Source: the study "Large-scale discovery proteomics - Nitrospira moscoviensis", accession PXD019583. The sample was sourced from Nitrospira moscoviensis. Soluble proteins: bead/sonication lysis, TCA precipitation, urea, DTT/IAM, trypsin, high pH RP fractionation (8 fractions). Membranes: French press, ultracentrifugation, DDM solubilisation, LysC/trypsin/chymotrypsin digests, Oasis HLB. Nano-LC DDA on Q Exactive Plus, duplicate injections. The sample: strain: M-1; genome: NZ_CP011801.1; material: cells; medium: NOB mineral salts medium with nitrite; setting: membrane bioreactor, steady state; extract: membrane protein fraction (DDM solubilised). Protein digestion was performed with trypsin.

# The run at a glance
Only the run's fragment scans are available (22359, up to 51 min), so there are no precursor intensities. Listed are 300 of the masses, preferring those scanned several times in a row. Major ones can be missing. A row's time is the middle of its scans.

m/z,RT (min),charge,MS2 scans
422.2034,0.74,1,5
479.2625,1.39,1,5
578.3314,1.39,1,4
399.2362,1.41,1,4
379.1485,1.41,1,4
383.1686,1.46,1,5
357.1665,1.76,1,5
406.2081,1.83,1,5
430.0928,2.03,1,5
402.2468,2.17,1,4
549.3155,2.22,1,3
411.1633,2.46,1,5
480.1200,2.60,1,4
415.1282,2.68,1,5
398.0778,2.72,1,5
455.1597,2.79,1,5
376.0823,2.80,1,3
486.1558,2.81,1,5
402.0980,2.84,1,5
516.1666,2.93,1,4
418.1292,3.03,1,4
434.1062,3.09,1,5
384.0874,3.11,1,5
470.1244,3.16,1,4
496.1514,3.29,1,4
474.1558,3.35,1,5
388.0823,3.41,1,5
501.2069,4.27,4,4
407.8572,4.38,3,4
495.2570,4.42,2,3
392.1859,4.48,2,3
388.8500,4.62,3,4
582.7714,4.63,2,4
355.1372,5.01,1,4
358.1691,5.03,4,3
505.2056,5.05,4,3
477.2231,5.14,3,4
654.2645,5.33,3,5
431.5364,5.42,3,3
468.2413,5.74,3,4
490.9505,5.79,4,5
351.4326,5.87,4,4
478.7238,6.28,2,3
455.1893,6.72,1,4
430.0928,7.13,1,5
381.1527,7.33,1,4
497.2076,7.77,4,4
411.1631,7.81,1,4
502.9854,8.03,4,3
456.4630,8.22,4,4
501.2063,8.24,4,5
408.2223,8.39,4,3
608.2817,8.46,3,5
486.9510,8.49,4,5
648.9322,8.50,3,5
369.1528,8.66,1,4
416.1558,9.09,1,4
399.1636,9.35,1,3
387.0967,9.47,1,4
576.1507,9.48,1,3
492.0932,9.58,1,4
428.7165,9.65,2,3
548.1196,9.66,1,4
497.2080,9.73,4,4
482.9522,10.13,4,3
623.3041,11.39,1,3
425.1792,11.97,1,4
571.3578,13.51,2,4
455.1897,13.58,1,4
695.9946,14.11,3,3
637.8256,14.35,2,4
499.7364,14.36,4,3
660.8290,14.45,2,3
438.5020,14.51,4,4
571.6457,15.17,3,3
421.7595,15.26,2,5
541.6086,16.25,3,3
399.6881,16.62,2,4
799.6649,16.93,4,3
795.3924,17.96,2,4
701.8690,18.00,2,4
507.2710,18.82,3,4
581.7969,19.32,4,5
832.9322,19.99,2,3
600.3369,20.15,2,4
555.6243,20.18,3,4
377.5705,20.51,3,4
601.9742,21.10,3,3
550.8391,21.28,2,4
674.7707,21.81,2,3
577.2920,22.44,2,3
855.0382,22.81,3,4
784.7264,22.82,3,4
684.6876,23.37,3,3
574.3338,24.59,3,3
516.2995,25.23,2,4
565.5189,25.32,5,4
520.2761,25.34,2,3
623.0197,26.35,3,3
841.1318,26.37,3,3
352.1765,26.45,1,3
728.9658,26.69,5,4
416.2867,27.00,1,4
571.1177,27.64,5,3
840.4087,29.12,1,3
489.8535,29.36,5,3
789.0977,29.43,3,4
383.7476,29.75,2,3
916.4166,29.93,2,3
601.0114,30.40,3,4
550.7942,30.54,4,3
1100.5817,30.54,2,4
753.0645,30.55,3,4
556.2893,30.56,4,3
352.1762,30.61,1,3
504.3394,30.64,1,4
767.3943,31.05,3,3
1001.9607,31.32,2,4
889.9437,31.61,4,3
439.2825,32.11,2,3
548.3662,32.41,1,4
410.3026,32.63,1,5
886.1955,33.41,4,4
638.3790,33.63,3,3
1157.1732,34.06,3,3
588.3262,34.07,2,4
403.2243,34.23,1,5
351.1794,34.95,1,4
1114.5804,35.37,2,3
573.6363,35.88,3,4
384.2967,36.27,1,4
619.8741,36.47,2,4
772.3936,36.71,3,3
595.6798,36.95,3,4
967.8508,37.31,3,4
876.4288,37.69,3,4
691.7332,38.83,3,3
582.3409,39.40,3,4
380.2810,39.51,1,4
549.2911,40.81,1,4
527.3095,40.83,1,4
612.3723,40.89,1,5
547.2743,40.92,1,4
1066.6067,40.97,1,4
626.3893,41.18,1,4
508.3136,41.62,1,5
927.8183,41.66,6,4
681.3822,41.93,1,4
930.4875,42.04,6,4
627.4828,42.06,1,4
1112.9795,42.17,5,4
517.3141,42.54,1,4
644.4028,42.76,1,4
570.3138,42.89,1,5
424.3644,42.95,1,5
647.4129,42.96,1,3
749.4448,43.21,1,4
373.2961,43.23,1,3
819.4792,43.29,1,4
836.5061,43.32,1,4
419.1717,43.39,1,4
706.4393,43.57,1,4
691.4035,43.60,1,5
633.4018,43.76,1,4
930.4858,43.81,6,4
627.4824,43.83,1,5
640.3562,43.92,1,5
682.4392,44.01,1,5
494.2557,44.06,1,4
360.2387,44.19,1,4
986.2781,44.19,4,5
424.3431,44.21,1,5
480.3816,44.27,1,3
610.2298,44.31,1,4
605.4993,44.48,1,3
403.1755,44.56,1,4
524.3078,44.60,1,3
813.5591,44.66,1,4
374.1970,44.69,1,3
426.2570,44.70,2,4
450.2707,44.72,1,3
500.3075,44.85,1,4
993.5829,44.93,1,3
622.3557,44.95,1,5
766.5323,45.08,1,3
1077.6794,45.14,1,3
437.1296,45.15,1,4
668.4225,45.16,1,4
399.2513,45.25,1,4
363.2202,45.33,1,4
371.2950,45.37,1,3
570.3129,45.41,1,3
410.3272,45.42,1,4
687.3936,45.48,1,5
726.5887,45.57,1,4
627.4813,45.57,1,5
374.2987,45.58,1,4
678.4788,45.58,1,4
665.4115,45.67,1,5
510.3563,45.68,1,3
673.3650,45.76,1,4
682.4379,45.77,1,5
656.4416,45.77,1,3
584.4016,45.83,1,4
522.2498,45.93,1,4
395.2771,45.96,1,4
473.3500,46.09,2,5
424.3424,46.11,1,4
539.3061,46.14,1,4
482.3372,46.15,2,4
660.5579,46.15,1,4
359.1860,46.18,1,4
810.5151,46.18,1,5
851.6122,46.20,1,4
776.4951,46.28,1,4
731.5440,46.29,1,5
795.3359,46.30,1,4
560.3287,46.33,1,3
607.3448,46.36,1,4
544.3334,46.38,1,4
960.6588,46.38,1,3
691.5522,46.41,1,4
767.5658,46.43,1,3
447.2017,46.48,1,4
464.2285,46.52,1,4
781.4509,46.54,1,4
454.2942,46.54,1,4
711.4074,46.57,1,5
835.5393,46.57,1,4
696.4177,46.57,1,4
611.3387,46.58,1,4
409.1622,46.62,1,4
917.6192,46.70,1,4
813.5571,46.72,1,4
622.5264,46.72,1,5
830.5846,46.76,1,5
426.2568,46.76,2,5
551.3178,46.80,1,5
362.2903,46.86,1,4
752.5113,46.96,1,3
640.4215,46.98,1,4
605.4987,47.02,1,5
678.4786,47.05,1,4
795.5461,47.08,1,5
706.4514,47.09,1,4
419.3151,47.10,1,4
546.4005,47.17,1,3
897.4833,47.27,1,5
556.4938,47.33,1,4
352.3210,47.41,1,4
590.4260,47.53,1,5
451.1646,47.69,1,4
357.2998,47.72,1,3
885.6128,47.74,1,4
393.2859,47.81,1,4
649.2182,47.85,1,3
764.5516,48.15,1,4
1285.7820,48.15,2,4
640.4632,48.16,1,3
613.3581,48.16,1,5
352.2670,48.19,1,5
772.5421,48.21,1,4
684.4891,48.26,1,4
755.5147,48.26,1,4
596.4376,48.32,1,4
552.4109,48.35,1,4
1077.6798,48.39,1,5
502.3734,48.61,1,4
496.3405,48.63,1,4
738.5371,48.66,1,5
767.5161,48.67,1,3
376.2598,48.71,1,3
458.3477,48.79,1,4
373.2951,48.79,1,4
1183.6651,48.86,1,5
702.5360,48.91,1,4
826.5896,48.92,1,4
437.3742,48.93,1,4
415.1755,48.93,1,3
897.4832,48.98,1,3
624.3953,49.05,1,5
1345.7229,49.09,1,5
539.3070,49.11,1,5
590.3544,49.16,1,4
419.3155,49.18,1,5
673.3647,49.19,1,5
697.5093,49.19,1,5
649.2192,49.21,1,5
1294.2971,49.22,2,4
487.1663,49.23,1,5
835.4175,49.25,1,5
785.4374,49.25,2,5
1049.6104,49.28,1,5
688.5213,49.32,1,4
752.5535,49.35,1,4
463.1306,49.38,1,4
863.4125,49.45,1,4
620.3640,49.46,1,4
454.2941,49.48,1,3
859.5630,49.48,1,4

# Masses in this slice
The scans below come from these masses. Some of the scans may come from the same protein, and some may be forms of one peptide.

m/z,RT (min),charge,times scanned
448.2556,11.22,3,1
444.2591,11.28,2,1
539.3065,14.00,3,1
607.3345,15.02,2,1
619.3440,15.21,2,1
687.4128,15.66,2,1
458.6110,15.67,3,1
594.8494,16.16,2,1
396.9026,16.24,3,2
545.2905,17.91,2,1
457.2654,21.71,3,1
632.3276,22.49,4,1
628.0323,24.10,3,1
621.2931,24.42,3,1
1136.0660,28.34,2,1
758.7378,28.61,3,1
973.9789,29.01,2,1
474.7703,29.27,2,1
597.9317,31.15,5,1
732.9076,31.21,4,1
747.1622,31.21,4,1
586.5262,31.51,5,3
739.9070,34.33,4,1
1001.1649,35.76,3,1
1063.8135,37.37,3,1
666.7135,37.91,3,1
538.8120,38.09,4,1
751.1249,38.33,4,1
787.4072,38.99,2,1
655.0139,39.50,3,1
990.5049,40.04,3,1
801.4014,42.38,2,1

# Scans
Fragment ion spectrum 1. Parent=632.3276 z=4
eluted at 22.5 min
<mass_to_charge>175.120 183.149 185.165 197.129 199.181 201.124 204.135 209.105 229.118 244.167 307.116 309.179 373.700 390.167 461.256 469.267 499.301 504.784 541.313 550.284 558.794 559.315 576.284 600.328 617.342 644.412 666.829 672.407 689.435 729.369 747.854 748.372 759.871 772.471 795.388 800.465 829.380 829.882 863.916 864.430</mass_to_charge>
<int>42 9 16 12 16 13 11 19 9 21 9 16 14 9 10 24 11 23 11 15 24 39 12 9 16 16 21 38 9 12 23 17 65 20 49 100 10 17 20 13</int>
Candidate: RLTTSLQHAWTDQLEEGSAARR [0.90]
Protein: TPM domain-containing protein (NITMOv2_3680, A0A0K2GHH3)
Peak identities: y1 = 175.120, internal SL = 201.124, internal HA = 209.105, y6^2 = 309.179, y7^2 = 373.700, b8^2 = 469.267, b9^2 = 504.784, b5-H2O = 541.313, y10-NH3^2 = 550.284, y10^2 = 558.794, b5 = 559.315, y15^3 = 576.284, y6-NH3 = 600.328, y6 = 617.342, a6 = 644.412, y12^2 = 666.829, b6 = 672.407, y7-NH3 = 729.369, y13^2 = 759.871, a7 = 772.471, y14^2 = 795.388, b7 = 800.465, y15^2 = 863.916

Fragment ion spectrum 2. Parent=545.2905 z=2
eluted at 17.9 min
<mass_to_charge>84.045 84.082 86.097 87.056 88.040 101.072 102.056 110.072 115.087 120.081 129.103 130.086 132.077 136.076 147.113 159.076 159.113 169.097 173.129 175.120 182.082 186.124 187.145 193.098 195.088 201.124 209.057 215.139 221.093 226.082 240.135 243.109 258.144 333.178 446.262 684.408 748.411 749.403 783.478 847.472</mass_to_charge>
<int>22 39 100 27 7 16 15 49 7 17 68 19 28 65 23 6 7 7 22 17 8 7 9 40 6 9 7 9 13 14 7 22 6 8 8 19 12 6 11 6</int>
Candidate: NQVAELM[Oxidation]LR [0.90]
Protein: sulfate adenylyltransferase (cysNC, A0A0K2G723)
Peak identities: immonium E-H2O = 84.045, immonium L/I = 86.097, a1 = 87.056, immonium Q = 101.072, immonium E = 102.056, y1 = 175.120, b2-NH3 = 226.082, b2 = 243.109, y6-CH4SO = 684.408, y6 = 748.411, y7 = 847.472

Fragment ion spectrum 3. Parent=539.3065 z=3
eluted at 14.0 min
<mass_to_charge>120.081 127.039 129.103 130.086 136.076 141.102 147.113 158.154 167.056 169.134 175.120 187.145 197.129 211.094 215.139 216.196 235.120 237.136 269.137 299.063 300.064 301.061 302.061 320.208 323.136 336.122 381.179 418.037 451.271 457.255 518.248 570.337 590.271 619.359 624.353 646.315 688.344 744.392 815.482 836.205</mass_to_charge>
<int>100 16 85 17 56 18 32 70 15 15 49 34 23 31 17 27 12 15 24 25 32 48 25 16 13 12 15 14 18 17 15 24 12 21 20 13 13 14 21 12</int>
Candidate: TLVHPAPVIAVHM[Oxidation]SK [0.99]
Protein: sulfate adenylyltransferase (cysNC, A0A0K2G723)
Peak identities: y1-H2O = 129.103, y1-NH3 = 130.086, y1 = 147.113, a2 = 187.145, b2-H2O = 197.129, b2 = 215.139, y3 = 381.179, b4 = 451.271, y4 = 518.248, b6 = 619.359, y6 = 688.344, b8 = 815.482

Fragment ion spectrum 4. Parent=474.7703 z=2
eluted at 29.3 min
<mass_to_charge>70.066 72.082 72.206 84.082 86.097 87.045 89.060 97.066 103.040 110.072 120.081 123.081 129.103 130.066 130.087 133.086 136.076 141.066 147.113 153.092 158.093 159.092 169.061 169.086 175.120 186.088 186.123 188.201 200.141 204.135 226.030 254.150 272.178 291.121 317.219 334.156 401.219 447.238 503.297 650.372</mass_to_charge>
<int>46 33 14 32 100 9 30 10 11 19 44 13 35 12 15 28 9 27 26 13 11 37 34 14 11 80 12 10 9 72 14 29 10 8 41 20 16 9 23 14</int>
Candidate: ANLFWLGK [0.99]
Protein: sulfate adenylyltransferase (cysNC, A0A0K2G723)
Peak identities: immonium K-NH3 = 84.082, immonium L/I = 86.097, immonium F = 120.081, y1-H2O = 129.103, y1-NH3 = 130.087, y1 = 147.113, a2 = 158.093, immonium W = 159.092, b2-NH3 = 169.061, b2 = 186.088, y2-H2O = 186.123, y2 = 204.135, y3 = 317.219, internal FW = 334.156, internal LFW = 447.238, y4 = 503.297, y5 = 650.372

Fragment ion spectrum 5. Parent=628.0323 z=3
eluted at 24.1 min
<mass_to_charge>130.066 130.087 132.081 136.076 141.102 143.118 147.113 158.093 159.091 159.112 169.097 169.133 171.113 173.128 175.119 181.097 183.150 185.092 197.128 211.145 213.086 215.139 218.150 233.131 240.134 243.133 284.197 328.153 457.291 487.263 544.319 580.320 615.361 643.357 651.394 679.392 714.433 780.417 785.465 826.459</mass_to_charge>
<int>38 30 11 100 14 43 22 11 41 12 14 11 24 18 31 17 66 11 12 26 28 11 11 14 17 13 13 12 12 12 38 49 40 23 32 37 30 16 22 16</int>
Candidate: GLLEKVGVEATAVASGPRK [0.90]
Protein: Putative Signal peptide peptidase SppA (NITMOv2_3323, A0A0K2GFI8)
Peak identities: y1-NH3 = 130.087, a2 = 143.118, y1 = 147.113, b2 = 171.113, b3 = 284.197, y4 = 457.291, y5 = 544.319, y6 = 615.361, y7 = 714.433, y8 = 785.465

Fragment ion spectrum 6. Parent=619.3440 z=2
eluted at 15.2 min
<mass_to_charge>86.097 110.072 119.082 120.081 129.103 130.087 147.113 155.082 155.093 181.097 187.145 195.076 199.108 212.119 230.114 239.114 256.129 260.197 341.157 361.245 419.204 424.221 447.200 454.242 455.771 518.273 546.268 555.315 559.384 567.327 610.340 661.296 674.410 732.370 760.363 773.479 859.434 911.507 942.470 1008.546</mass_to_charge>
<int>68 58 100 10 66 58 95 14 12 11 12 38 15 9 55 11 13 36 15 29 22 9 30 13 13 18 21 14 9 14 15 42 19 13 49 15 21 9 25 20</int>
Candidate: EPTHVDVVTLK [0.99]
Protein: DUF481 domain-containing protein (NITMOv2_0200, A0A0K2G6T4)
Peak identities: immonium L/I = 86.097, immonium H = 110.072, y1-H2O = 129.103, y1-NH3 = 130.087, y1 = 147.113, a2 = 199.108, internal TH = 239.114, y2 = 260.197, y3 = 361.245, b4-H2O = 447.200, y8^2 = 455.771, b5-H2O = 546.268, y5 = 559.384, precursor-H2O^2 = 610.340, b6-H2O = 661.296, y6 = 674.410, b7-H2O = 760.363, y7 = 773.479, b8-H2O = 859.434

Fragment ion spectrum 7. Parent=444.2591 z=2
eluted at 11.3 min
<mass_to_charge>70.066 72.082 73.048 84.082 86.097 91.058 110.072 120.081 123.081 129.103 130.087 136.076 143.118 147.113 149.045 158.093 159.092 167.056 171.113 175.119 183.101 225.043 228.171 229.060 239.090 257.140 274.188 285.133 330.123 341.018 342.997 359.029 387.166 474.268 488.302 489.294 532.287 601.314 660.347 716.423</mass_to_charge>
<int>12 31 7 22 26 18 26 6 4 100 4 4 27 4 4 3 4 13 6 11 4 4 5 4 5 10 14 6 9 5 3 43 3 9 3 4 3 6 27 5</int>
Candidate: VKWAEVR [0.95]
Protein: DUF481 domain-containing protein (NITMOv2_0200, A0A0K2G6T4)
Peak identities: immonium V = 72.082, immonium K-NH3 = 84.082, y1-NH3 = 158.093, immonium W = 159.092, y1 = 175.119, b2 = 228.171, y2 = 274.188, internal WAE = 387.166, y4 = 474.268, y5 = 660.347

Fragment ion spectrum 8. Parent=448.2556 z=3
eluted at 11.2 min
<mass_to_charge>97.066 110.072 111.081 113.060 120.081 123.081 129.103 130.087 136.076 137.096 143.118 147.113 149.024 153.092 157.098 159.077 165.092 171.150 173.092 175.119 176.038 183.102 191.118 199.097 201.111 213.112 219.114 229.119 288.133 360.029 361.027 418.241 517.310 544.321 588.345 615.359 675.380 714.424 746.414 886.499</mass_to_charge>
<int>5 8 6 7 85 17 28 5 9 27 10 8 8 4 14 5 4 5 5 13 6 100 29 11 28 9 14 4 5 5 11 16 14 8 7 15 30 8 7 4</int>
Candidate: VGVEATAVASGPRK isolated at M+1 [0.90]
Protein: Putative Signal peptide peptidase SppA (NITMOv2_3323, A0A0K2GFI8)
Peak identities: a2 = 129.103, y1-NH3 = 130.087, y1 = 147.113, b2 = 157.098, y5 = 544.321, y6 = 615.359, y7 = 714.424

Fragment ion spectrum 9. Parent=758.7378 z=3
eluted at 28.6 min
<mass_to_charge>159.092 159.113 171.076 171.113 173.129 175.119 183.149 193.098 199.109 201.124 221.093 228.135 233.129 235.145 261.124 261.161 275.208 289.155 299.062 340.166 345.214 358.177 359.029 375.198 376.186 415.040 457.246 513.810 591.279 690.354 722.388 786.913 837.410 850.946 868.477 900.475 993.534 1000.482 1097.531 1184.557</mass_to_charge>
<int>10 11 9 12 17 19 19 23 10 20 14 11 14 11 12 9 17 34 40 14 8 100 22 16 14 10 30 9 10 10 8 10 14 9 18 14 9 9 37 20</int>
Candidate: [Formyl]-FLSVVQEGRPNLQM[Oxidation]DQIKK [0.35] or none of these [0.65]
Protein: Putative Signal peptide peptidase SppA (NITMOv2_3323, A0A0K2GFI8), if the peptide is right
Peak identities: a2 = 261.161, y2 = 275.208, b2 = 289.155, b3-H2O = 358.177, b3 = 376.186, b4-H2O = 457.246, y12^2 = 722.388, y13^2 = 786.913, y14^2 = 850.946, y15-CH4SO^2 = 868.477, y15^2 = 900.475, y17^2 = 993.534

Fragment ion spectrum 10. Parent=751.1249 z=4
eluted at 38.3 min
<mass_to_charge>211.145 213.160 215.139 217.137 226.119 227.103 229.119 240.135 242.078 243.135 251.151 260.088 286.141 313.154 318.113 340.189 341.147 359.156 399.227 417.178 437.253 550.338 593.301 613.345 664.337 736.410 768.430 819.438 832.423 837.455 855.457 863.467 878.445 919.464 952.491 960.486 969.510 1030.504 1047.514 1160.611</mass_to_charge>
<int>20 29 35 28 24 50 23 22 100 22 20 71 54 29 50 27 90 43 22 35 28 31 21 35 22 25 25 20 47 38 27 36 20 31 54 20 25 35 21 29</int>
Candidate: DGSVIM[Oxidation]GEVIEMSGGLLHIQSPAAADM[Oxidation]IK [0.50] or DGSVIMGEVIEM[Oxidation]SGGLLHIQSPAAADM[Oxidation]IK [0.40]
Protein: DUF481 domain-containing protein (NITMOv2_0200, A0A0K2G6T4)
Peak identities under the best match: internal PAA = 240.135, b3-H2O = 242.078, b3 = 260.088, internal GEV = 286.141, internal QSP = 313.154, b4-H2O = 341.147, b4 = 359.156, internal GEVI = 399.227, y5 = 593.301, y6 = 664.337, y8-CH4SO = 768.430, y16^2 = 819.438, y8 = 832.423, y9-CH4SO = 855.457, y9 = 919.464, y10-NH3 = 1030.504, y10 = 1047.514, y11 = 1160.611

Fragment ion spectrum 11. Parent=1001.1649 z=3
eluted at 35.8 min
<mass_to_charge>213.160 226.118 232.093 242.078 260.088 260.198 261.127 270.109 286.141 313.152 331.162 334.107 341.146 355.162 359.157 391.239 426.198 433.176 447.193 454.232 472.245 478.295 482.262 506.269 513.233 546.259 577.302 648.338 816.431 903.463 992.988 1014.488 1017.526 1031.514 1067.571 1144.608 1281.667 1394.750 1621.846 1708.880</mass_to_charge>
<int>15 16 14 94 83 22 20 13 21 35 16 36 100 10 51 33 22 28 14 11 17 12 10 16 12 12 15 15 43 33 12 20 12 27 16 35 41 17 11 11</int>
Candidate: DGSVIM[Oxidation]GEVIEM[Oxidation]SGGLLHIQSPAAADMIK [0.99]
Protein: DUF481 domain-containing protein (NITMOv2_0200, A0A0K2G6T4)
Peak identities: internal VI = 213.160, a3 = 232.093, b3-H2O = 242.078, b3 = 260.088, y2 = 260.198, internal IM[Oxidation] = 261.127, internal GEV = 286.141, internal QSP = 313.152, a4 = 331.162, internal M[Oxidation]GE = 334.107, b4-H2O = 341.146, b4 = 359.157, y3 = 391.239, internal PAAAD = 426.198, internal M[Oxidation]GEV = 433.176, internal IM[Oxidation]GE = 447.193, b5-H2O = 454.232, b5 = 472.245, y4 = 506.269, y5 = 577.302, y6 = 648.338, y8 = 816.431, y9 = 903.463, y19^2 = 992.988, y10-NH3 = 1014.488, y10 = 1031.514, y11 = 1144.608, y12 = 1281.667, y13 = 1394.750

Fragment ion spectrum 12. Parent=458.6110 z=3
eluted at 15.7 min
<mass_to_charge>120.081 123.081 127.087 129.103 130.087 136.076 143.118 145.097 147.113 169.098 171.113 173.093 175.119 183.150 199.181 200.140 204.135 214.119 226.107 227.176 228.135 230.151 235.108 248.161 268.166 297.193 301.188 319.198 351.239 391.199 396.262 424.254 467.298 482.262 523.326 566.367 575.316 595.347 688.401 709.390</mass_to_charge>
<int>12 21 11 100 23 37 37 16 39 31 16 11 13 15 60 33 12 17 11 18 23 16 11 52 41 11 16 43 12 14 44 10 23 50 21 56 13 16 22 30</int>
Candidate: AVKPAVVNIYATK [0.99]
Protein: Putative periplasmic serine endoprotease DegP-like (NITMOv2_3472, A0A0K2GG75)
Peak identities: y1-H2O = 129.103, y1-NH3 = 130.087, immonium Y = 136.076, a2 = 143.118, internal AT-CO = 145.097, y1 = 147.113, internal PA = 169.098, b2 = 171.113, internal AT = 173.093, internal NI-CO = 200.140, internal VN = 214.119, internal NI = 228.135, y2-H2O = 230.151, internal YA = 235.108, y2 = 248.161, internal PAV = 268.166, internal KPA = 297.193, y3-H2O = 301.188, y3 = 319.198, internal NIY = 391.199, b4 = 396.262, b5 = 467.298, y4 = 482.262, b6 = 566.367, y5 = 595.347, y6 = 709.390

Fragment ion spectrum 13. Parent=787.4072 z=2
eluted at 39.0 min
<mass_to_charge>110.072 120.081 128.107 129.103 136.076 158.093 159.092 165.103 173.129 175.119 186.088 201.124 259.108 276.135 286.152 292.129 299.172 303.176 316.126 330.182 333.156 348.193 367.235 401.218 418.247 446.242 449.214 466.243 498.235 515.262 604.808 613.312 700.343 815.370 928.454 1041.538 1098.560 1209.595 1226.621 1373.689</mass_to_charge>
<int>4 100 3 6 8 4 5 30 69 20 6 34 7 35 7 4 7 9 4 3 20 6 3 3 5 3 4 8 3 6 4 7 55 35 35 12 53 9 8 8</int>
Candidate: SIFQGLIDSFYQR [0.99]
Protein: Putative Signal peptide peptidase SppA (NITMOv2_3323, A0A0K2GFI8)
Peak identities: immonium F = 120.081, immonium Y = 136.076, y1-NH3 = 158.093, a2 = 173.129, y1 = 175.119, internal QG = 186.088, b2 = 201.124, internal FQ = 276.135, y2-NH3 = 286.152, internal YQ = 292.129, internal QGL = 299.172, y2 = 303.176, b3-H2O = 330.182, internal FQG = 333.156, b3 = 348.193, internal IFQG = 446.242, y3-NH3 = 449.214, y3 = 466.243, b5-H2O = 515.262, y10-H2O^2 = 604.808, y4 = 613.312, y5 = 700.343, y6 = 815.370, y7 = 928.454, y8 = 1041.538, y9 = 1098.560, y10-NH3 = 1209.595, y10 = 1226.621, y11 = 1373.689

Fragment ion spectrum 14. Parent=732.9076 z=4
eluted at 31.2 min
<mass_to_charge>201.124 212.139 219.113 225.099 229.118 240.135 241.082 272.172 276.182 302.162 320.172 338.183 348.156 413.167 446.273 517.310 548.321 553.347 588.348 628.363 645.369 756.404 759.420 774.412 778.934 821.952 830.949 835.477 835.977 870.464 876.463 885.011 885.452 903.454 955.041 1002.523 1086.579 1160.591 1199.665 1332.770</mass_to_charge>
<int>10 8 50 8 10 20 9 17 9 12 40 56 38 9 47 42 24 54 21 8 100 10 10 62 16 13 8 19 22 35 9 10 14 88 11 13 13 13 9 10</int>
Candidate: ISHPLPFHLKEGTVLVGTVEEGAAGTLR [0.90]
Protein: DUF481 domain-containing protein (NITMOv2_0200, A0A0K2G6T4)
Peak identities: b2 = 201.124, internal SH = 225.099, internal VE = 229.118, b3-H2O = 320.172, b3 = 338.183, y4 = 446.273, y5 = 517.310, b5 = 548.321, y6 = 588.348, b6 = 645.369, y8-H2O = 756.404, y8 = 774.412, b14^2 = 778.934, b15^2 = 835.477, b15^2 isotope = 835.977, b16^2 = 885.011, y9-H2O = 885.452, y9 = 903.454, b18-H2O^2 = 955.041, y10 = 1002.523, y12 = 1160.591

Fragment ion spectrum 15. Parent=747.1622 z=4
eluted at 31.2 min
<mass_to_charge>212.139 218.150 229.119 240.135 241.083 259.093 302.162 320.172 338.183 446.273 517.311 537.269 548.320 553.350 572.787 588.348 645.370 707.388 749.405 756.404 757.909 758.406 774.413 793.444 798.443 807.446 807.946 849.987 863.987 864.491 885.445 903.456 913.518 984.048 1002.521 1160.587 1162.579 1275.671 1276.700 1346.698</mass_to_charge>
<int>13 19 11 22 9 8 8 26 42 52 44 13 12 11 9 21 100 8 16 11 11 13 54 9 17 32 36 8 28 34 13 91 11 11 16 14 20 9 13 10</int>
Candidate: ISHPLPFHLK[Carbamidomethyl]EGTVLVGTVEEGAAGTLR [0.35] or ISHPLPFH[Carbamidomethyl]LKEGTVLVGTVEEGAAGTLR [0.30] or ISHPLPFHLKE[Carbamidomethyl]GTVLVGTVEEGAAGTLR [0.10] or none of these [0.25]
Protein: DUF481 domain-containing protein (NITMOv2_0200, A0A0K2G6T4), if the peptide is right
Peak identities under the best match: internal VE = 229.119, internal EE-H2O = 241.083, internal EE = 259.093, b3-H2O = 320.172, b3 = 338.183, y4 = 446.273, y5 = 517.311, b5 = 548.320, y6 = 588.348, b6 = 645.370, b12^2 = 707.388, y8-H2O = 756.404, b13^2 = 757.909, b13^2 isotope = 758.406, y8 = 774.413, b14-H2O^2 = 798.443, b14^2 = 807.446, b14^2 isotope = 807.946, b15^2 = 863.987, b15^2 isotope = 864.491, y9-H2O = 885.445, y9 = 903.456, b16^2 = 913.518, b18-NH3^2 = 984.048, y10 = 1002.521, y12 = 1160.587

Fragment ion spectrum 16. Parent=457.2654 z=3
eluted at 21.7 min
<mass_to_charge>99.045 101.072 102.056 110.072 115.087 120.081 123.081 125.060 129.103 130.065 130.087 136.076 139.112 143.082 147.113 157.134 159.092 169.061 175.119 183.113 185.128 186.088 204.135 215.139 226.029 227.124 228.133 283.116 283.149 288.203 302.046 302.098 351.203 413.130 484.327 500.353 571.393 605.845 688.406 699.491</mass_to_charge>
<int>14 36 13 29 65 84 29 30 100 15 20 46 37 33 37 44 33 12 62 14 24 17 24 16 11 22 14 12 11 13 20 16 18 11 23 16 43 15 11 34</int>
Candidate: AAQDDAVKALVLR [0.99]
Protein: Putative Signal peptide peptidase SppA (NITMOv2_3323, A0A0K2GFI8)
Peak identities: immonium Q = 101.072, a2 = 115.087, b2 = 143.082, y1 = 175.119, y2 = 288.203, internal DDA = 302.098, y4 = 500.353, y5 = 571.393, y11-NH3^2 = 605.845, y6 = 699.491

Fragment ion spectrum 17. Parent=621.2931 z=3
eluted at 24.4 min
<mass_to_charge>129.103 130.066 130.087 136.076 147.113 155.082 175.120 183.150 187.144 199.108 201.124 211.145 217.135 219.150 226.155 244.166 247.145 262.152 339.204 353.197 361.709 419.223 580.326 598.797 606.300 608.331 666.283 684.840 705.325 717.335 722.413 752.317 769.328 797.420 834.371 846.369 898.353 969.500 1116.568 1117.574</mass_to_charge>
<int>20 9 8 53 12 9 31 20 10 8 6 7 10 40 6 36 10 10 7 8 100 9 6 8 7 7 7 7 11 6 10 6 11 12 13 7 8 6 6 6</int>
Candidate: SDGPHATPFDDPFFRR [0.90]
Protein: Putative periplasmic serine endoprotease DegP-like (NITMOv2_3472, A0A0K2GG75)
Peak identities: y1 = 175.120, y5-NH3^2 = 353.197, y5^2 = 361.709, y6^2 = 419.223, y9^2 = 598.797, y4-NH3 = 608.331, b7 = 666.283, y11^2 = 684.840, y5 = 722.413

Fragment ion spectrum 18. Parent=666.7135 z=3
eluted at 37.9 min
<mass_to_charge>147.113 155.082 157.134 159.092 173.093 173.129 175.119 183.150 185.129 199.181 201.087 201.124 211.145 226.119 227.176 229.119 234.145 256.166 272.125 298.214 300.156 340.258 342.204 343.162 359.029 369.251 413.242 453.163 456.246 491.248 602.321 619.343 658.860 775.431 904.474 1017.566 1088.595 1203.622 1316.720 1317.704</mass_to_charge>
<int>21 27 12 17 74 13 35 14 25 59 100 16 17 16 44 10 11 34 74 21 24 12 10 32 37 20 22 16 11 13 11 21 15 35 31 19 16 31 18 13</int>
Candidate: AEAALLLIDALEGVKEQSK [0.99]
Protein: sulfate adenylyltransferase (cysNC, A0A0K2G723)
Peak identities: y1 = 147.113, internal AL-CO = 157.134, a2 = 173.093, internal AL = 185.129, internal LL-CO = 199.181, b2 = 201.087, internal ID-CO = 201.124, internal LL = 227.176, internal ID = 229.119, y2 = 234.145, internal AAL = 256.166, b3 = 272.125, internal ALL = 298.214, internal IDA = 300.156, internal LLL = 340.258, internal LID = 342.204, b4 = 343.162, internal AALL = 369.251, internal LIDA = 413.242, b5 = 456.246, y4 = 491.248, y11^2 = 602.321, y5 = 619.343, y12^2 = 658.860, y7 = 775.431, y8 = 904.474, y9 = 1017.566, y10 = 1088.595, y11 = 1203.622, y12 = 1316.720

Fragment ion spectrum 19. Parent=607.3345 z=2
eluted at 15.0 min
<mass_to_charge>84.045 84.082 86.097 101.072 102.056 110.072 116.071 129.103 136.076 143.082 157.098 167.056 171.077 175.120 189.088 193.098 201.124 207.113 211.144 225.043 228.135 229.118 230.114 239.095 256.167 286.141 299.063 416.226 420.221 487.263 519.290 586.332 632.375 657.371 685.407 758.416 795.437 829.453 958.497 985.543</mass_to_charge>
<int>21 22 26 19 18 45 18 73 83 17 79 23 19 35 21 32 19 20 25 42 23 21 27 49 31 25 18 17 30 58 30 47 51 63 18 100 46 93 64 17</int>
Candidate: VGVEATAVASGPR [0.99]
Protein: Putative Signal peptide peptidase SppA (NITMOv2_3323, A0A0K2GFI8)
Peak identities: immonium E-H2O = 84.045, immonium E = 102.056, a2 = 129.103, b2 = 157.098, y1 = 175.120, internal VE-CO = 201.124, internal VE = 229.118, b3 = 256.167, internal GVE = 286.141, y4 = 416.226, y5 = 487.263, y6 = 586.332, y7 = 657.371, y8 = 758.416, y9 = 829.453, y10 = 958.497

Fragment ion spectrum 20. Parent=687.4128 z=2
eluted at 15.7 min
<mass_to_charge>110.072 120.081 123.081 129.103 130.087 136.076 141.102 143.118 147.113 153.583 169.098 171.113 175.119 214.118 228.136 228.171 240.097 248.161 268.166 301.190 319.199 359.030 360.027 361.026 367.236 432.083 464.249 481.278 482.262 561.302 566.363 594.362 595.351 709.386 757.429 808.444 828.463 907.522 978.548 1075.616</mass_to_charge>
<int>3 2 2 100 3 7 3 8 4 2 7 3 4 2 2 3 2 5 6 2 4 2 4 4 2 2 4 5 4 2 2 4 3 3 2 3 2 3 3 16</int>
The same neutral mass as scan 12, in a different charge state and at about the same time. Recurring here: scan 12's b2, b6, y1, y2, y3, y4, y5 and y6.
Candidate: AVKPAVVNIYATK [0.99]
Protein: Putative periplasmic serine endoprotease DegP-like (NITMOv2_3472, A0A0K2GG75)
Peak identities: y1-H2O = 129.103, y1-NH3 = 130.087, immonium Y = 136.076, a2 = 143.118, y1 = 147.113, b2 = 171.113, y2 = 248.161, internal PAV = 268.166, y3-H2O = 301.190, y3 = 319.199, internal PAVV = 367.236, y4-H2O = 464.249, y9-NH3^2 = 481.278, y4 = 482.262, b6 = 566.363, internal PAVVNI = 594.362, y5 = 595.351, y6 = 709.386, y7 = 808.444, y8 = 907.522, y9 = 978.548, y10 = 1075.616

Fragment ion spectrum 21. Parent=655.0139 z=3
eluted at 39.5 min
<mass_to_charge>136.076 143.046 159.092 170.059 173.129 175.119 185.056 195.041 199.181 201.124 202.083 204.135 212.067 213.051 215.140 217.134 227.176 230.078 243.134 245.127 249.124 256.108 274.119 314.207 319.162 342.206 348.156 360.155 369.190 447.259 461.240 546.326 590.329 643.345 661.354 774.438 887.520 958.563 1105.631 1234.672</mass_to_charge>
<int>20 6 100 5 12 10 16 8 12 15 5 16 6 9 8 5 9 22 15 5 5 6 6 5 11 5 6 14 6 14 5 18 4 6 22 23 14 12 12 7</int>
Candidate: DNWSLLEFALLDVKDGK [0.99]
Protein: TPM domain-containing protein (NITMOv2_3680, A0A0K2GHH3)
Peak identities: immonium W = 159.092, internal SL-CO = 173.129, internal LL-CO = 199.181, internal SL = 201.124, a2 = 202.083, y2 = 204.135, b2-H2O = 212.067, b2-NH3 = 213.051, internal LE-CO = 215.140, internal LL = 227.176, b2 = 230.078, internal LE = 243.134, internal WS-H2O = 256.108, internal WS = 274.119, internal SLL = 314.207, y3 = 319.162, internal LLD = 342.206, internal EFA = 348.156, y4 = 447.259, internal LEFA = 461.240, y5 = 546.326, y6-H2O = 643.345, y6 = 661.354, y7 = 774.438, y8 = 887.520, y9 = 958.563, y10 = 1105.631, y11 = 1234.672

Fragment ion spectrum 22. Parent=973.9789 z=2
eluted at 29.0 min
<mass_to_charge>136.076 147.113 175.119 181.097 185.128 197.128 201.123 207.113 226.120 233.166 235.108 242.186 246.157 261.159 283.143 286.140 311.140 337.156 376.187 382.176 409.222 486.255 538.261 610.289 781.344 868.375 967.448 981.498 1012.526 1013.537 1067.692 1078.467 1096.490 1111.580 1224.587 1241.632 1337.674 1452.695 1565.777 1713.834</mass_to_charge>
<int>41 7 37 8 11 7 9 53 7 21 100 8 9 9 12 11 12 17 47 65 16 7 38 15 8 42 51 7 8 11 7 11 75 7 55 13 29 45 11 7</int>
Candidate: AYFIDLKEVSQDEYAR [0.99]
Protein: Sulfatase-modifying factor enzyme-like domain-containing protein (NITMOv2_3647, A0A0K2GGS3)
Peak identities: immonium Y = 136.076, y1 = 175.119, a2 = 207.113, internal FI-CO = 233.166, b2 = 235.108, internal LK = 242.186, y2 = 246.157, internal FI = 261.159, internal YF-CO = 283.143, internal YF = 311.140, internal FID = 376.187, b3 = 382.176, y3 = 409.222, internal DLKE = 486.255, y4 = 538.261, b5 = 610.289, y6 = 781.344, y7 = 868.375, y8 = 967.448, y9-H2O = 1078.467, y9 = 1096.490, y10 = 1224.587, y11 = 1337.674, y12 = 1452.695, y13 = 1565.777

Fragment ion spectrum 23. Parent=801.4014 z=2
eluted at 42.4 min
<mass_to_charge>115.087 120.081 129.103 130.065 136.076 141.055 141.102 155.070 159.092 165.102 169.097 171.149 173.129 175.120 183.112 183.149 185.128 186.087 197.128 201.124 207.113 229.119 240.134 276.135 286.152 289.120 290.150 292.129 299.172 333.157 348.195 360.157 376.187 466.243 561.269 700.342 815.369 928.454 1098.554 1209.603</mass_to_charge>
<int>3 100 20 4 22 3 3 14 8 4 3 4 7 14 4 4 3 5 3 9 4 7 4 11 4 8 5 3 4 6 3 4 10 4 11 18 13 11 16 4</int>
Compared with scan 13, the neutral mass is about 27.99 Da heavier. The peaks in common include that scan's y1, y3, y5, y6, y7 and y9. Moved by the same mass: scan 13's b2 to 229.119, b3 to 376.187.
Candidate: [Formyl]-SIFQGLIDSFYQR [0.85] or none of these [0.15]
Protein: Putative Signal peptide peptidase SppA (NITMOv2_3323, A0A0K2GFI8)
Peak identities: immonium F = 120.081, immonium Y = 136.076, y1 = 175.120, internal QG = 186.087, a2 = 201.124, b2 = 229.119, internal FQ = 276.135, y2-NH3 = 286.152, internal YQ = 292.129, internal QGL = 299.172, internal FQG = 333.157, a3 = 348.195, b3 = 376.187, y3 = 466.243, b5 = 561.269, y5 = 700.342, y6 = 815.369, y7 = 928.454, y9 = 1098.554, y10-NH3 = 1209.603

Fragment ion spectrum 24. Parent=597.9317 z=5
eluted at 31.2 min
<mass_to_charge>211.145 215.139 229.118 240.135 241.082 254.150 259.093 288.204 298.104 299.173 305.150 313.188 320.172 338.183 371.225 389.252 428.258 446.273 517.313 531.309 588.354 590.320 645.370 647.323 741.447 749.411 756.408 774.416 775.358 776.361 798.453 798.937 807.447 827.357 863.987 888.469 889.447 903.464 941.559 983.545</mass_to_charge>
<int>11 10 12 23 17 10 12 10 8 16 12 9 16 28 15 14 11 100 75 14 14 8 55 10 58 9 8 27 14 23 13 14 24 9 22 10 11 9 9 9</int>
Candidate: ISHPLPFHLK[Carbamidomethyl]EGTVLVGTVEEGAAGTLR [0.15] or ISHPLPFH[Carbamidomethyl]LKEGTVLVGTVEEGAAGTLR [0.15] or none of these [0.70]
Protein: DUF481 domain-containing protein (NITMOv2_0200, A0A0K2G6T4), if the peptide is right
Peak identities under the best match: internal PL = 211.145, internal TL = 215.139, internal VE = 229.118, internal EE-H2O = 241.082, internal EE = 259.093, y2 = 288.204, b3-H2O = 320.172, b3 = 338.183, y3 = 389.252, y4-H2O = 428.258, y4 = 446.273, y5 = 517.313, y6 = 588.354, b6 = 645.370, y8-H2O = 756.408, y8 = 774.416, b14-NH3^2 = 798.937, b14^2 = 807.447, b15^2 = 863.987, y9 = 903.464, b18-H2O^2 = 983.545

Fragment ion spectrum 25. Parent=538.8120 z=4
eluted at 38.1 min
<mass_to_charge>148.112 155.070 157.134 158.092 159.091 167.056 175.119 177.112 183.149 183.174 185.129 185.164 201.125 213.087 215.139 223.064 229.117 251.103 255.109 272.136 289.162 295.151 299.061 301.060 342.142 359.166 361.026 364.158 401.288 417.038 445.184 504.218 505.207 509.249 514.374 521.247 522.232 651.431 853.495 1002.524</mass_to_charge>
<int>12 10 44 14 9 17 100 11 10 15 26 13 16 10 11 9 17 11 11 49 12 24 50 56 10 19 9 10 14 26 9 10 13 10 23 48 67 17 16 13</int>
Candidate: ALVEIFRDLEISDHLILR [0.90]
Protein: Nucleotidyl transferase AbiEii/AbiGii toxin family protein (NITMOv2_3122, A0A0K2GEZ1)
Peak identities: a2 = 157.134, y1-NH3 = 158.092, y1 = 175.119, b2 = 185.129, y3 = 401.288, y4 = 514.374, y5 = 651.431, y7 = 853.495

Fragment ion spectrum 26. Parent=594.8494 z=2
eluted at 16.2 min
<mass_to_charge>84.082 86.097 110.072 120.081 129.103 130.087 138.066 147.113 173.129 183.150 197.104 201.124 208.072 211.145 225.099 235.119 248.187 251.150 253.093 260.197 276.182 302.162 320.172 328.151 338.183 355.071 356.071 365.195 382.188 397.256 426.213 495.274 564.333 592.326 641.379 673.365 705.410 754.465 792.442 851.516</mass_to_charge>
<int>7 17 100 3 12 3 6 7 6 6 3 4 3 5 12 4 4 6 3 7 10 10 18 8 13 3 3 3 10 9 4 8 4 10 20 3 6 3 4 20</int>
Candidate: ISHPLPFHLK [0.99]
Protein: DUF481 domain-containing protein (NITMOv2_0200, A0A0K2G6T4)
Peak identities: immonium K-NH3 = 84.082, immonium L/I = 86.097, immonium H = 110.072, immonium F = 120.081, y1-H2O = 129.103, y1-NH3 = 130.087, y1 = 147.113, a2 = 173.129, internal PL-CO = 183.150, internal SH-CO = 197.104, b2 = 201.124, internal PL = 211.145, internal SH = 225.099, internal HP = 235.119, internal HL = 251.150, y2 = 260.197, b3-H2O = 320.172, b3 = 338.183, internal PFH = 382.188, y3 = 397.256, internal LPFH = 495.274, internal PLPFH = 592.326, y5 = 641.379, internal PLPFHL = 705.410, y6 = 754.465, b7 = 792.442, y7 = 851.516

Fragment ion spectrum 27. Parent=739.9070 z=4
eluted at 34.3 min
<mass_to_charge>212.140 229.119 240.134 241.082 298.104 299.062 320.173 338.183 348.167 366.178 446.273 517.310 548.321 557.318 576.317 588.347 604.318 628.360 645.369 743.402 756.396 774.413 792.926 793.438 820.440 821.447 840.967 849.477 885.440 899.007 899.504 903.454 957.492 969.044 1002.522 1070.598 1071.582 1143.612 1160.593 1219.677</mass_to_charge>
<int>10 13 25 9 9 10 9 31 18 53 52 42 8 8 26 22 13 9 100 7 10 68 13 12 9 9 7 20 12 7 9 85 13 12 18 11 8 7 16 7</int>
Compared with scan 14, the neutral mass is about 28.00 Da heavier. The peaks in common include that scan's y4, y5, y6, y8, y9, y10 and y12. Moved by the same mass, divided by the ion's charge: that scan's b2 to 229.119, b3 to 366.178, b5 to 576.317, b14^2 to 792.926, b15^2 to 849.477.
Candidate: [Formyl]-ISHPLPFHLKEGTVLVGTVEEGAAGTLR [0.85] or none of these [0.15]
Protein: DUF481 domain-containing protein (NITMOv2_0200, A0A0K2G6T4)
Peak identities: b2 = 229.119, a3 = 338.183, b3-H2O = 348.167, b3 = 366.178, y4 = 446.273, y5 = 517.310, a5 = 548.321, b5 = 576.317, y6 = 588.347, y7 = 645.369, b13^2 = 743.402, y8-H2O = 756.396, y8 = 774.413, b14^2 = 792.926, b7 = 820.440, b15-NH3^2 = 840.967, b15^2 = 849.477, y9-H2O = 885.440, b16^2 = 899.007, b16^2 isotope = 899.504, y9 = 903.454, b8 = 957.492, b18-H2O^2 = 969.044, y10 = 1002.522, y12 = 1160.593

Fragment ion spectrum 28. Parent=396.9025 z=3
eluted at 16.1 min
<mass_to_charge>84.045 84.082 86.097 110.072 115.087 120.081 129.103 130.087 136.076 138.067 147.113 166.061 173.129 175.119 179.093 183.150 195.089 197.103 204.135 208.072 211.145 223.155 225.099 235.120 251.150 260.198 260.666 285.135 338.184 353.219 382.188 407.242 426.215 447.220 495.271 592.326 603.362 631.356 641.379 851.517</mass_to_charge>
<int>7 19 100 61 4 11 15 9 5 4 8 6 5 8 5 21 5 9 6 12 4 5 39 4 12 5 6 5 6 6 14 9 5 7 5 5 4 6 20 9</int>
The same neutral mass as scan 26, at another charge and at about the same time. The peaks in common include that scan's b3, y1, y2, y5 and y7.
Candidate: ISHPLPFHLK [0.90]
Protein: DUF481 domain-containing protein (NITMOv2_0200, A0A0K2G6T4)
Peak identities: immonium K-NH3 = 84.082, immonium L/I = 86.097, immonium H = 110.072, immonium F = 120.081, y1-H2O = 129.103, y1-NH3 = 130.087, y1 = 147.113, a2 = 173.129, internal PL-CO = 183.150, internal SH-CO = 197.103, internal PL = 211.145, internal HL-CO = 223.155, internal SH = 225.099, internal HP = 235.120, internal HL = 251.150, y2 = 260.198, internal FH = 285.135, b3 = 338.184, internal PFH = 382.188, internal LPFH = 495.271, internal PLPFH = 592.326, y5 = 641.379, y7 = 851.517

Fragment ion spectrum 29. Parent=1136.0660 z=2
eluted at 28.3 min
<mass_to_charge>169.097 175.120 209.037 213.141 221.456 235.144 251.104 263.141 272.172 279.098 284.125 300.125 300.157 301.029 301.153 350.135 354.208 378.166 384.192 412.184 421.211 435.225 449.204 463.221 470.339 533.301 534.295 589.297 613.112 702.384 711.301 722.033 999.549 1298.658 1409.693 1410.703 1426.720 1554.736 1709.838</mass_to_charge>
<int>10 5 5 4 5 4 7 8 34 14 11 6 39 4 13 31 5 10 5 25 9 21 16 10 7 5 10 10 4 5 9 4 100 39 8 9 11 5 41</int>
Candidate: IADYVPADQPSDPSLLTSEPR [0.99]
Protein: TPM domain-containing protein (NITMOv2_3680, A0A0K2GHH3)
Peak identities: internal PA = 169.097, y1 = 175.120, internal YV-CO = 235.144, internal DY-CO = 251.104, internal YV = 263.141, y2 = 272.172, internal DY = 279.098, internal PAD = 284.125, b3 = 300.157, internal ADY = 350.135, internal DYV = 378.166, y3-NH3 = 384.192, internal PADQ = 412.184, a4 = 435.225, internal ADYV = 449.204, b4 = 463.221, y5 = 589.297, y6 = 702.384, y9 = 999.549, y12 = 1298.658, y13-NH3 = 1409.693, y13-NH3 isotope = 1410.703, y13 = 1426.720, y16 = 1709.838

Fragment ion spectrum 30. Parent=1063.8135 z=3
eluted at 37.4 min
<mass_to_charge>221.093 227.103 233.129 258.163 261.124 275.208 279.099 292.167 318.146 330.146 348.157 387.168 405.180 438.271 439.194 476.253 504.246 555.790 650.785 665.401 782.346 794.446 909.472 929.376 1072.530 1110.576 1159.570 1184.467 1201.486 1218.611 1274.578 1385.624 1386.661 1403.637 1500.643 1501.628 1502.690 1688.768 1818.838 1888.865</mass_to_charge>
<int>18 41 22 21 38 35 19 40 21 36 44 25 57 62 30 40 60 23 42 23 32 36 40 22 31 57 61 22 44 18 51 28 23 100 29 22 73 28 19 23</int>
Candidate: SPYGVYDM[Oxidation]TGNVAEWVEDSYDENIYKK isolated at M+1 [0.98]
Protein: Sulfatase-modifying factor enzyme-like domain-containing protein (NITMOv2_3647, A0A0K2GGS3)
Peak identities: internal YG = 221.093, internal PY-CO = 233.129, internal PY = 261.124, y2 = 275.208, internal YD = 279.099, internal YK = 292.167, internal PYG = 318.146, b3-H2O = 330.146, b3 = 348.157, b4-H2O = 387.168, b4 = 405.180, y3 = 438.271, a5 = 476.253, b5 = 504.246, y5 = 665.401, b7 = 782.346, y6 = 794.446, y7 = 909.472, b8 = 929.376, y8 = 1072.530, y9 = 1159.570, b11-NH3 = 1184.467, b11 = 1201.486, y10 = 1274.578, y11-H2O = 1385.624, y11 = 1403.637, b14 = 1500.643, y12 = 1502.690, y13 = 1688.768, y15 = 1888.865

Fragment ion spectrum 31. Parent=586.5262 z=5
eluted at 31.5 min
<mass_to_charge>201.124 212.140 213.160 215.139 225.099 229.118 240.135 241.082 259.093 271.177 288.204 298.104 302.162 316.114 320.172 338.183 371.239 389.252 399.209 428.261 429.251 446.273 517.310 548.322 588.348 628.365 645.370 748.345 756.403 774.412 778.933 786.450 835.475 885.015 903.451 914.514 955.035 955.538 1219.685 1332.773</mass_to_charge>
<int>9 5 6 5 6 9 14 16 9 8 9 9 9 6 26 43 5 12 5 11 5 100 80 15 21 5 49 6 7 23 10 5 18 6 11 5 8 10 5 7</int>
Same neutral mass as scan 14, at another charge and at about the same time. Shared peaks include scan 14's b14^2, b15^2, b16^2, y4, y5, y6, y8 and y9.
Candidate: ISHPLPFHLKEGTVLVGTVEEGAAGTLR [0.99]
Protein: DUF481 domain-containing protein (NITMOv2_0200, A0A0K2G6T4)
Peak identities: b2 = 201.124, internal VL = 213.160, internal TL = 215.139, internal SH = 225.099, internal VE = 229.118, internal EE-H2O = 241.082, internal EE = 259.093, y2-NH3 = 271.177, y2 = 288.204, internal EEG-H2O = 298.104, internal EEG = 316.114, b3-H2O = 320.172, b3 = 338.183, y3-H2O = 371.239, y3 = 389.252, y4-H2O = 428.261, y4-NH3 = 429.251, y4 = 446.273, y5 = 517.310, b5 = 548.322, y6 = 588.348, b6 = 645.370, y8-H2O = 756.403, y8 = 774.412, b14^2 = 778.933, b15^2 = 835.475, b16^2 = 885.015, y9 = 903.451, b18-H2O^2 = 955.035, b18-NH3^2 = 955.538

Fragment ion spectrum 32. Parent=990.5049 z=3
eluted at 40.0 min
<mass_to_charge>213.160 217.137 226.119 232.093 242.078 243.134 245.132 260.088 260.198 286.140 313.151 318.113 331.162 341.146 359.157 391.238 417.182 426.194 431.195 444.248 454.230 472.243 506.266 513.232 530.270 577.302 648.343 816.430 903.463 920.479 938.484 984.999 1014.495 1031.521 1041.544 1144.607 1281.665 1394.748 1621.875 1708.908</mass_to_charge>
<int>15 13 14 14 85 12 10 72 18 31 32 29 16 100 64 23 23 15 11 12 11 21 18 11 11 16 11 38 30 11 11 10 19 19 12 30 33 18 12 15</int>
Relative to scan 11, this peptide measures about 31.98 Da lighter. Shared peaks include scan 11's y5, y6, y8, y9, y10, y11, y12 and y13.
Candidate: DGSVIMGEVIEMSGGLLHIQSPAAADMIK [0.99]
Protein: DUF481 domain-containing protein (NITMOv2_0200, A0A0K2G6T4)
Peak identities: internal VI = 213.160, internal IM-CO = 217.137, a3 = 232.093, b3-H2O = 242.078, internal IE = 243.134, internal IM = 245.132, b3 = 260.088, y2 = 260.198, internal GEV = 286.140, internal QSP = 313.151, internal MGE = 318.113, a4 = 331.162, b4-H2O = 341.146, b4 = 359.157, y3 = 391.238, internal MGEV = 417.182, internal IMGE = 431.195, a5 = 444.248, b5-H2O = 454.230, b5 = 472.243, y4 = 506.266, y5 = 577.302, y6 = 648.343, y8 = 816.430, y9 = 903.463, y18^2 = 920.479, y19^2 = 984.999, y10-NH3 = 1014.495, y10 = 1031.521, y20^2 = 1041.544, y11 = 1144.607, y12 = 1281.665, y13 = 1394.748, y16 = 1621.875, y17 = 1708.908

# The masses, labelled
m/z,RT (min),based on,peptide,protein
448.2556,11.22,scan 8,VGVEATAVASGPRK isolated at M+1,Putative Signal peptide peptidase SppA (A0A0K2GFI8)
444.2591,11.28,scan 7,VKWAEVR,DUF481 domain-containing protein (A0A0K2G6T4)
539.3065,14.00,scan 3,TLVHPAPVIAVHM[Oxidation]SK,cysNC
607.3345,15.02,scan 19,VGVEATAVASGPR,Putative Signal peptide peptidase SppA (A0A0K2GFI8)
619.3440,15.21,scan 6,EPTHVDVVTLK,DUF481 domain-containing protein (A0A0K2G6T4)
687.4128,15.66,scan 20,AVKPAVVNIYATK,Putative periplasmic serine endoprotease DegP-like (A0A0K2GG75)
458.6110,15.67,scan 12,AVKPAVVNIYATK,Putative periplasmic serine endoprotease DegP-like (A0A0K2GG75)
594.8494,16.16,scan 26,ISHPLPFHLK,DUF481 domain-containing protein (A0A0K2G6T4)
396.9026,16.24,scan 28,ISHPLPFHLK,DUF481 domain-containing protein (A0A0K2G6T4)
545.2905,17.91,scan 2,NQVAELM[Oxidation]LR,cysNC
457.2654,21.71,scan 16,AAQDDAVKALVLR,Putative Signal peptide peptidase SppA (A0A0K2GFI8)
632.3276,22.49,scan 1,RLTTSLQHAWTDQLEEGSAARR,TPM domain-containing protein (A0A0K2GHH3)
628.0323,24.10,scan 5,GLLEKVGVEATAVASGPRK,Putative Signal peptide peptidase SppA (A0A0K2GFI8)
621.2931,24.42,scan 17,SDGPHATPFDDPFFRR,Putative periplasmic serine endoprotease DegP-like (A0A0K2GG75)
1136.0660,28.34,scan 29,IADYVPADQPSDPSLLTSEPR,TPM domain-containing protein (A0A0K2GHH3)
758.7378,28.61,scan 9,[Formyl]-FLSVVQEGRPNLQM[Oxidation]DQIKK (only a guess),"Putative Signal peptide peptidase SppA (A0A0K2GFI8), if the peptide is right"
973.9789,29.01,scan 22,AYFIDLKEVSQDEYAR,Sulfatase-modifying factor enzyme-like domain-containing protein (A0A0K2GGS3)
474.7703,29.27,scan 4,ANLFWLGK,cysNC
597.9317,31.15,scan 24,ISHPLPFHLK[Carbamidomethyl]EGTVLVGTVEEGAAGTLR (only a guess),"DUF481 domain-containing protein (A0A0K2G6T4), if the peptide is right"
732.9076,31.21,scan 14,ISHPLPFHLKEGTVLVGTVEEGAAGTLR,DUF481 domain-containing protein (A0A0K2G6T4)
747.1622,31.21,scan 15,ISHPLPFHLK[Carbamidomethyl]EGTVLVGTVEEGAAGTLR (only a guess),"DUF481 domain-containing protein (A0A0K2G6T4), if the peptide is right"
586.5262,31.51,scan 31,ISHPLPFHLKEGTVLVGTVEEGAAGTLR,DUF481 domain-containing protein (A0A0K2G6T4)
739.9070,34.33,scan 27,[Formyl]-ISHPLPFHLKEGTVLVGTVEEGAAGTLR,DUF481 domain-containing protein (A0A0K2G6T4)
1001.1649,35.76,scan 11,DGSVIM[Oxidation]GEVIEM[Oxidation]SGGLLHIQSPAAADMIK,DUF481 domain-containing protein (A0A0K2G6T4)
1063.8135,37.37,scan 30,SPYGVYDM[Oxidation]TGNVAEWVEDSYDENIYKK isolated at M+1,Sulfatase-modifying factor enzyme-like domain-containing protein (A0A0K2GGS3)
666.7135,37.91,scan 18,AEAALLLIDALEGVKEQSK,cysNC
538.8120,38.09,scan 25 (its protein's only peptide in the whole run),ALVEIFRDLEISDHLILR,Nucleotidyl transferase AbiEii/AbiGii toxin family protein (A0A0K2GEZ1) (rests on one peptide)
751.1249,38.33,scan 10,DGSVIM[Oxidation]GEVIEMSGGLLHIQSPAAADM[Oxidation]IK (site uncertain),DUF481 domain-containing protein (A0A0K2G6T4)
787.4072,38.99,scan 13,SIFQGLIDSFYQR,Putative Signal peptide peptidase SppA (A0A0K2GFI8)
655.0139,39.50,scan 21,DNWSLLEFALLDVKDGK,TPM domain-containing protein (A0A0K2GHH3)
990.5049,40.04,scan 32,DGSVIMGEVIEMSGGLLHIQSPAAADMIK,DUF481 domain-containing protein (A0A0K2G6T4)
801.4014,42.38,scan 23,[Formyl]-SIFQGLIDSFYQR,Putative Signal peptide peptidase SppA (A0A0K2GFI8)

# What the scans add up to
- Scans 1, 21 and 29: 3 peptides of TPM domain-containing protein (NITMOv2_3680, A0A0K2GHH3). These scans cover residues 29-49, 155-171 and 233-254 of its 256 residues.
- Scans 2, 3, 4 and 18: 4 peptides of sulfate adenylyltransferase (cysNC, A0A0K2G723). These scans cover residues 114-132, 322-329, 375-383 and 552-566 of its 616 residues.
- Scans 5, 8, 13, 16, 19 and 23: 5 peptides of Putative Signal peptide peptidase SppA (NITMOv2_3323, A0A0K2GFI8). These scans cover residues 78-90, 163-181 and 196-208 of its 317 residues. Scan 9 may belong here too.
- Scans 6, 7, 10, 11, 14, 26, 27, 28, 31 and 32: 5 peptides of DUF481 domain-containing protein (NITMOv2_0200, A0A0K2G6T4). These scans cover residues 23-69 and 73-100 of its 356 residues. Scans 15 and 24 may belong here too.
- Scans 12, 17 and 20: 2 peptides of Putative periplasmic serine endoprotease DegP-like (NITMOv2_3472, A0A0K2GG75). These scans cover residues 80-92 and 96-111 of its 513 residues.
- Scans 22 and 30: 2 peptides of Sulfatase-modifying factor enzyme-like domain-containing protein (NITMOv2_3647, A0A0K2GGS3). These scans cover residues 101-116 and 216-242 of its 304 residues.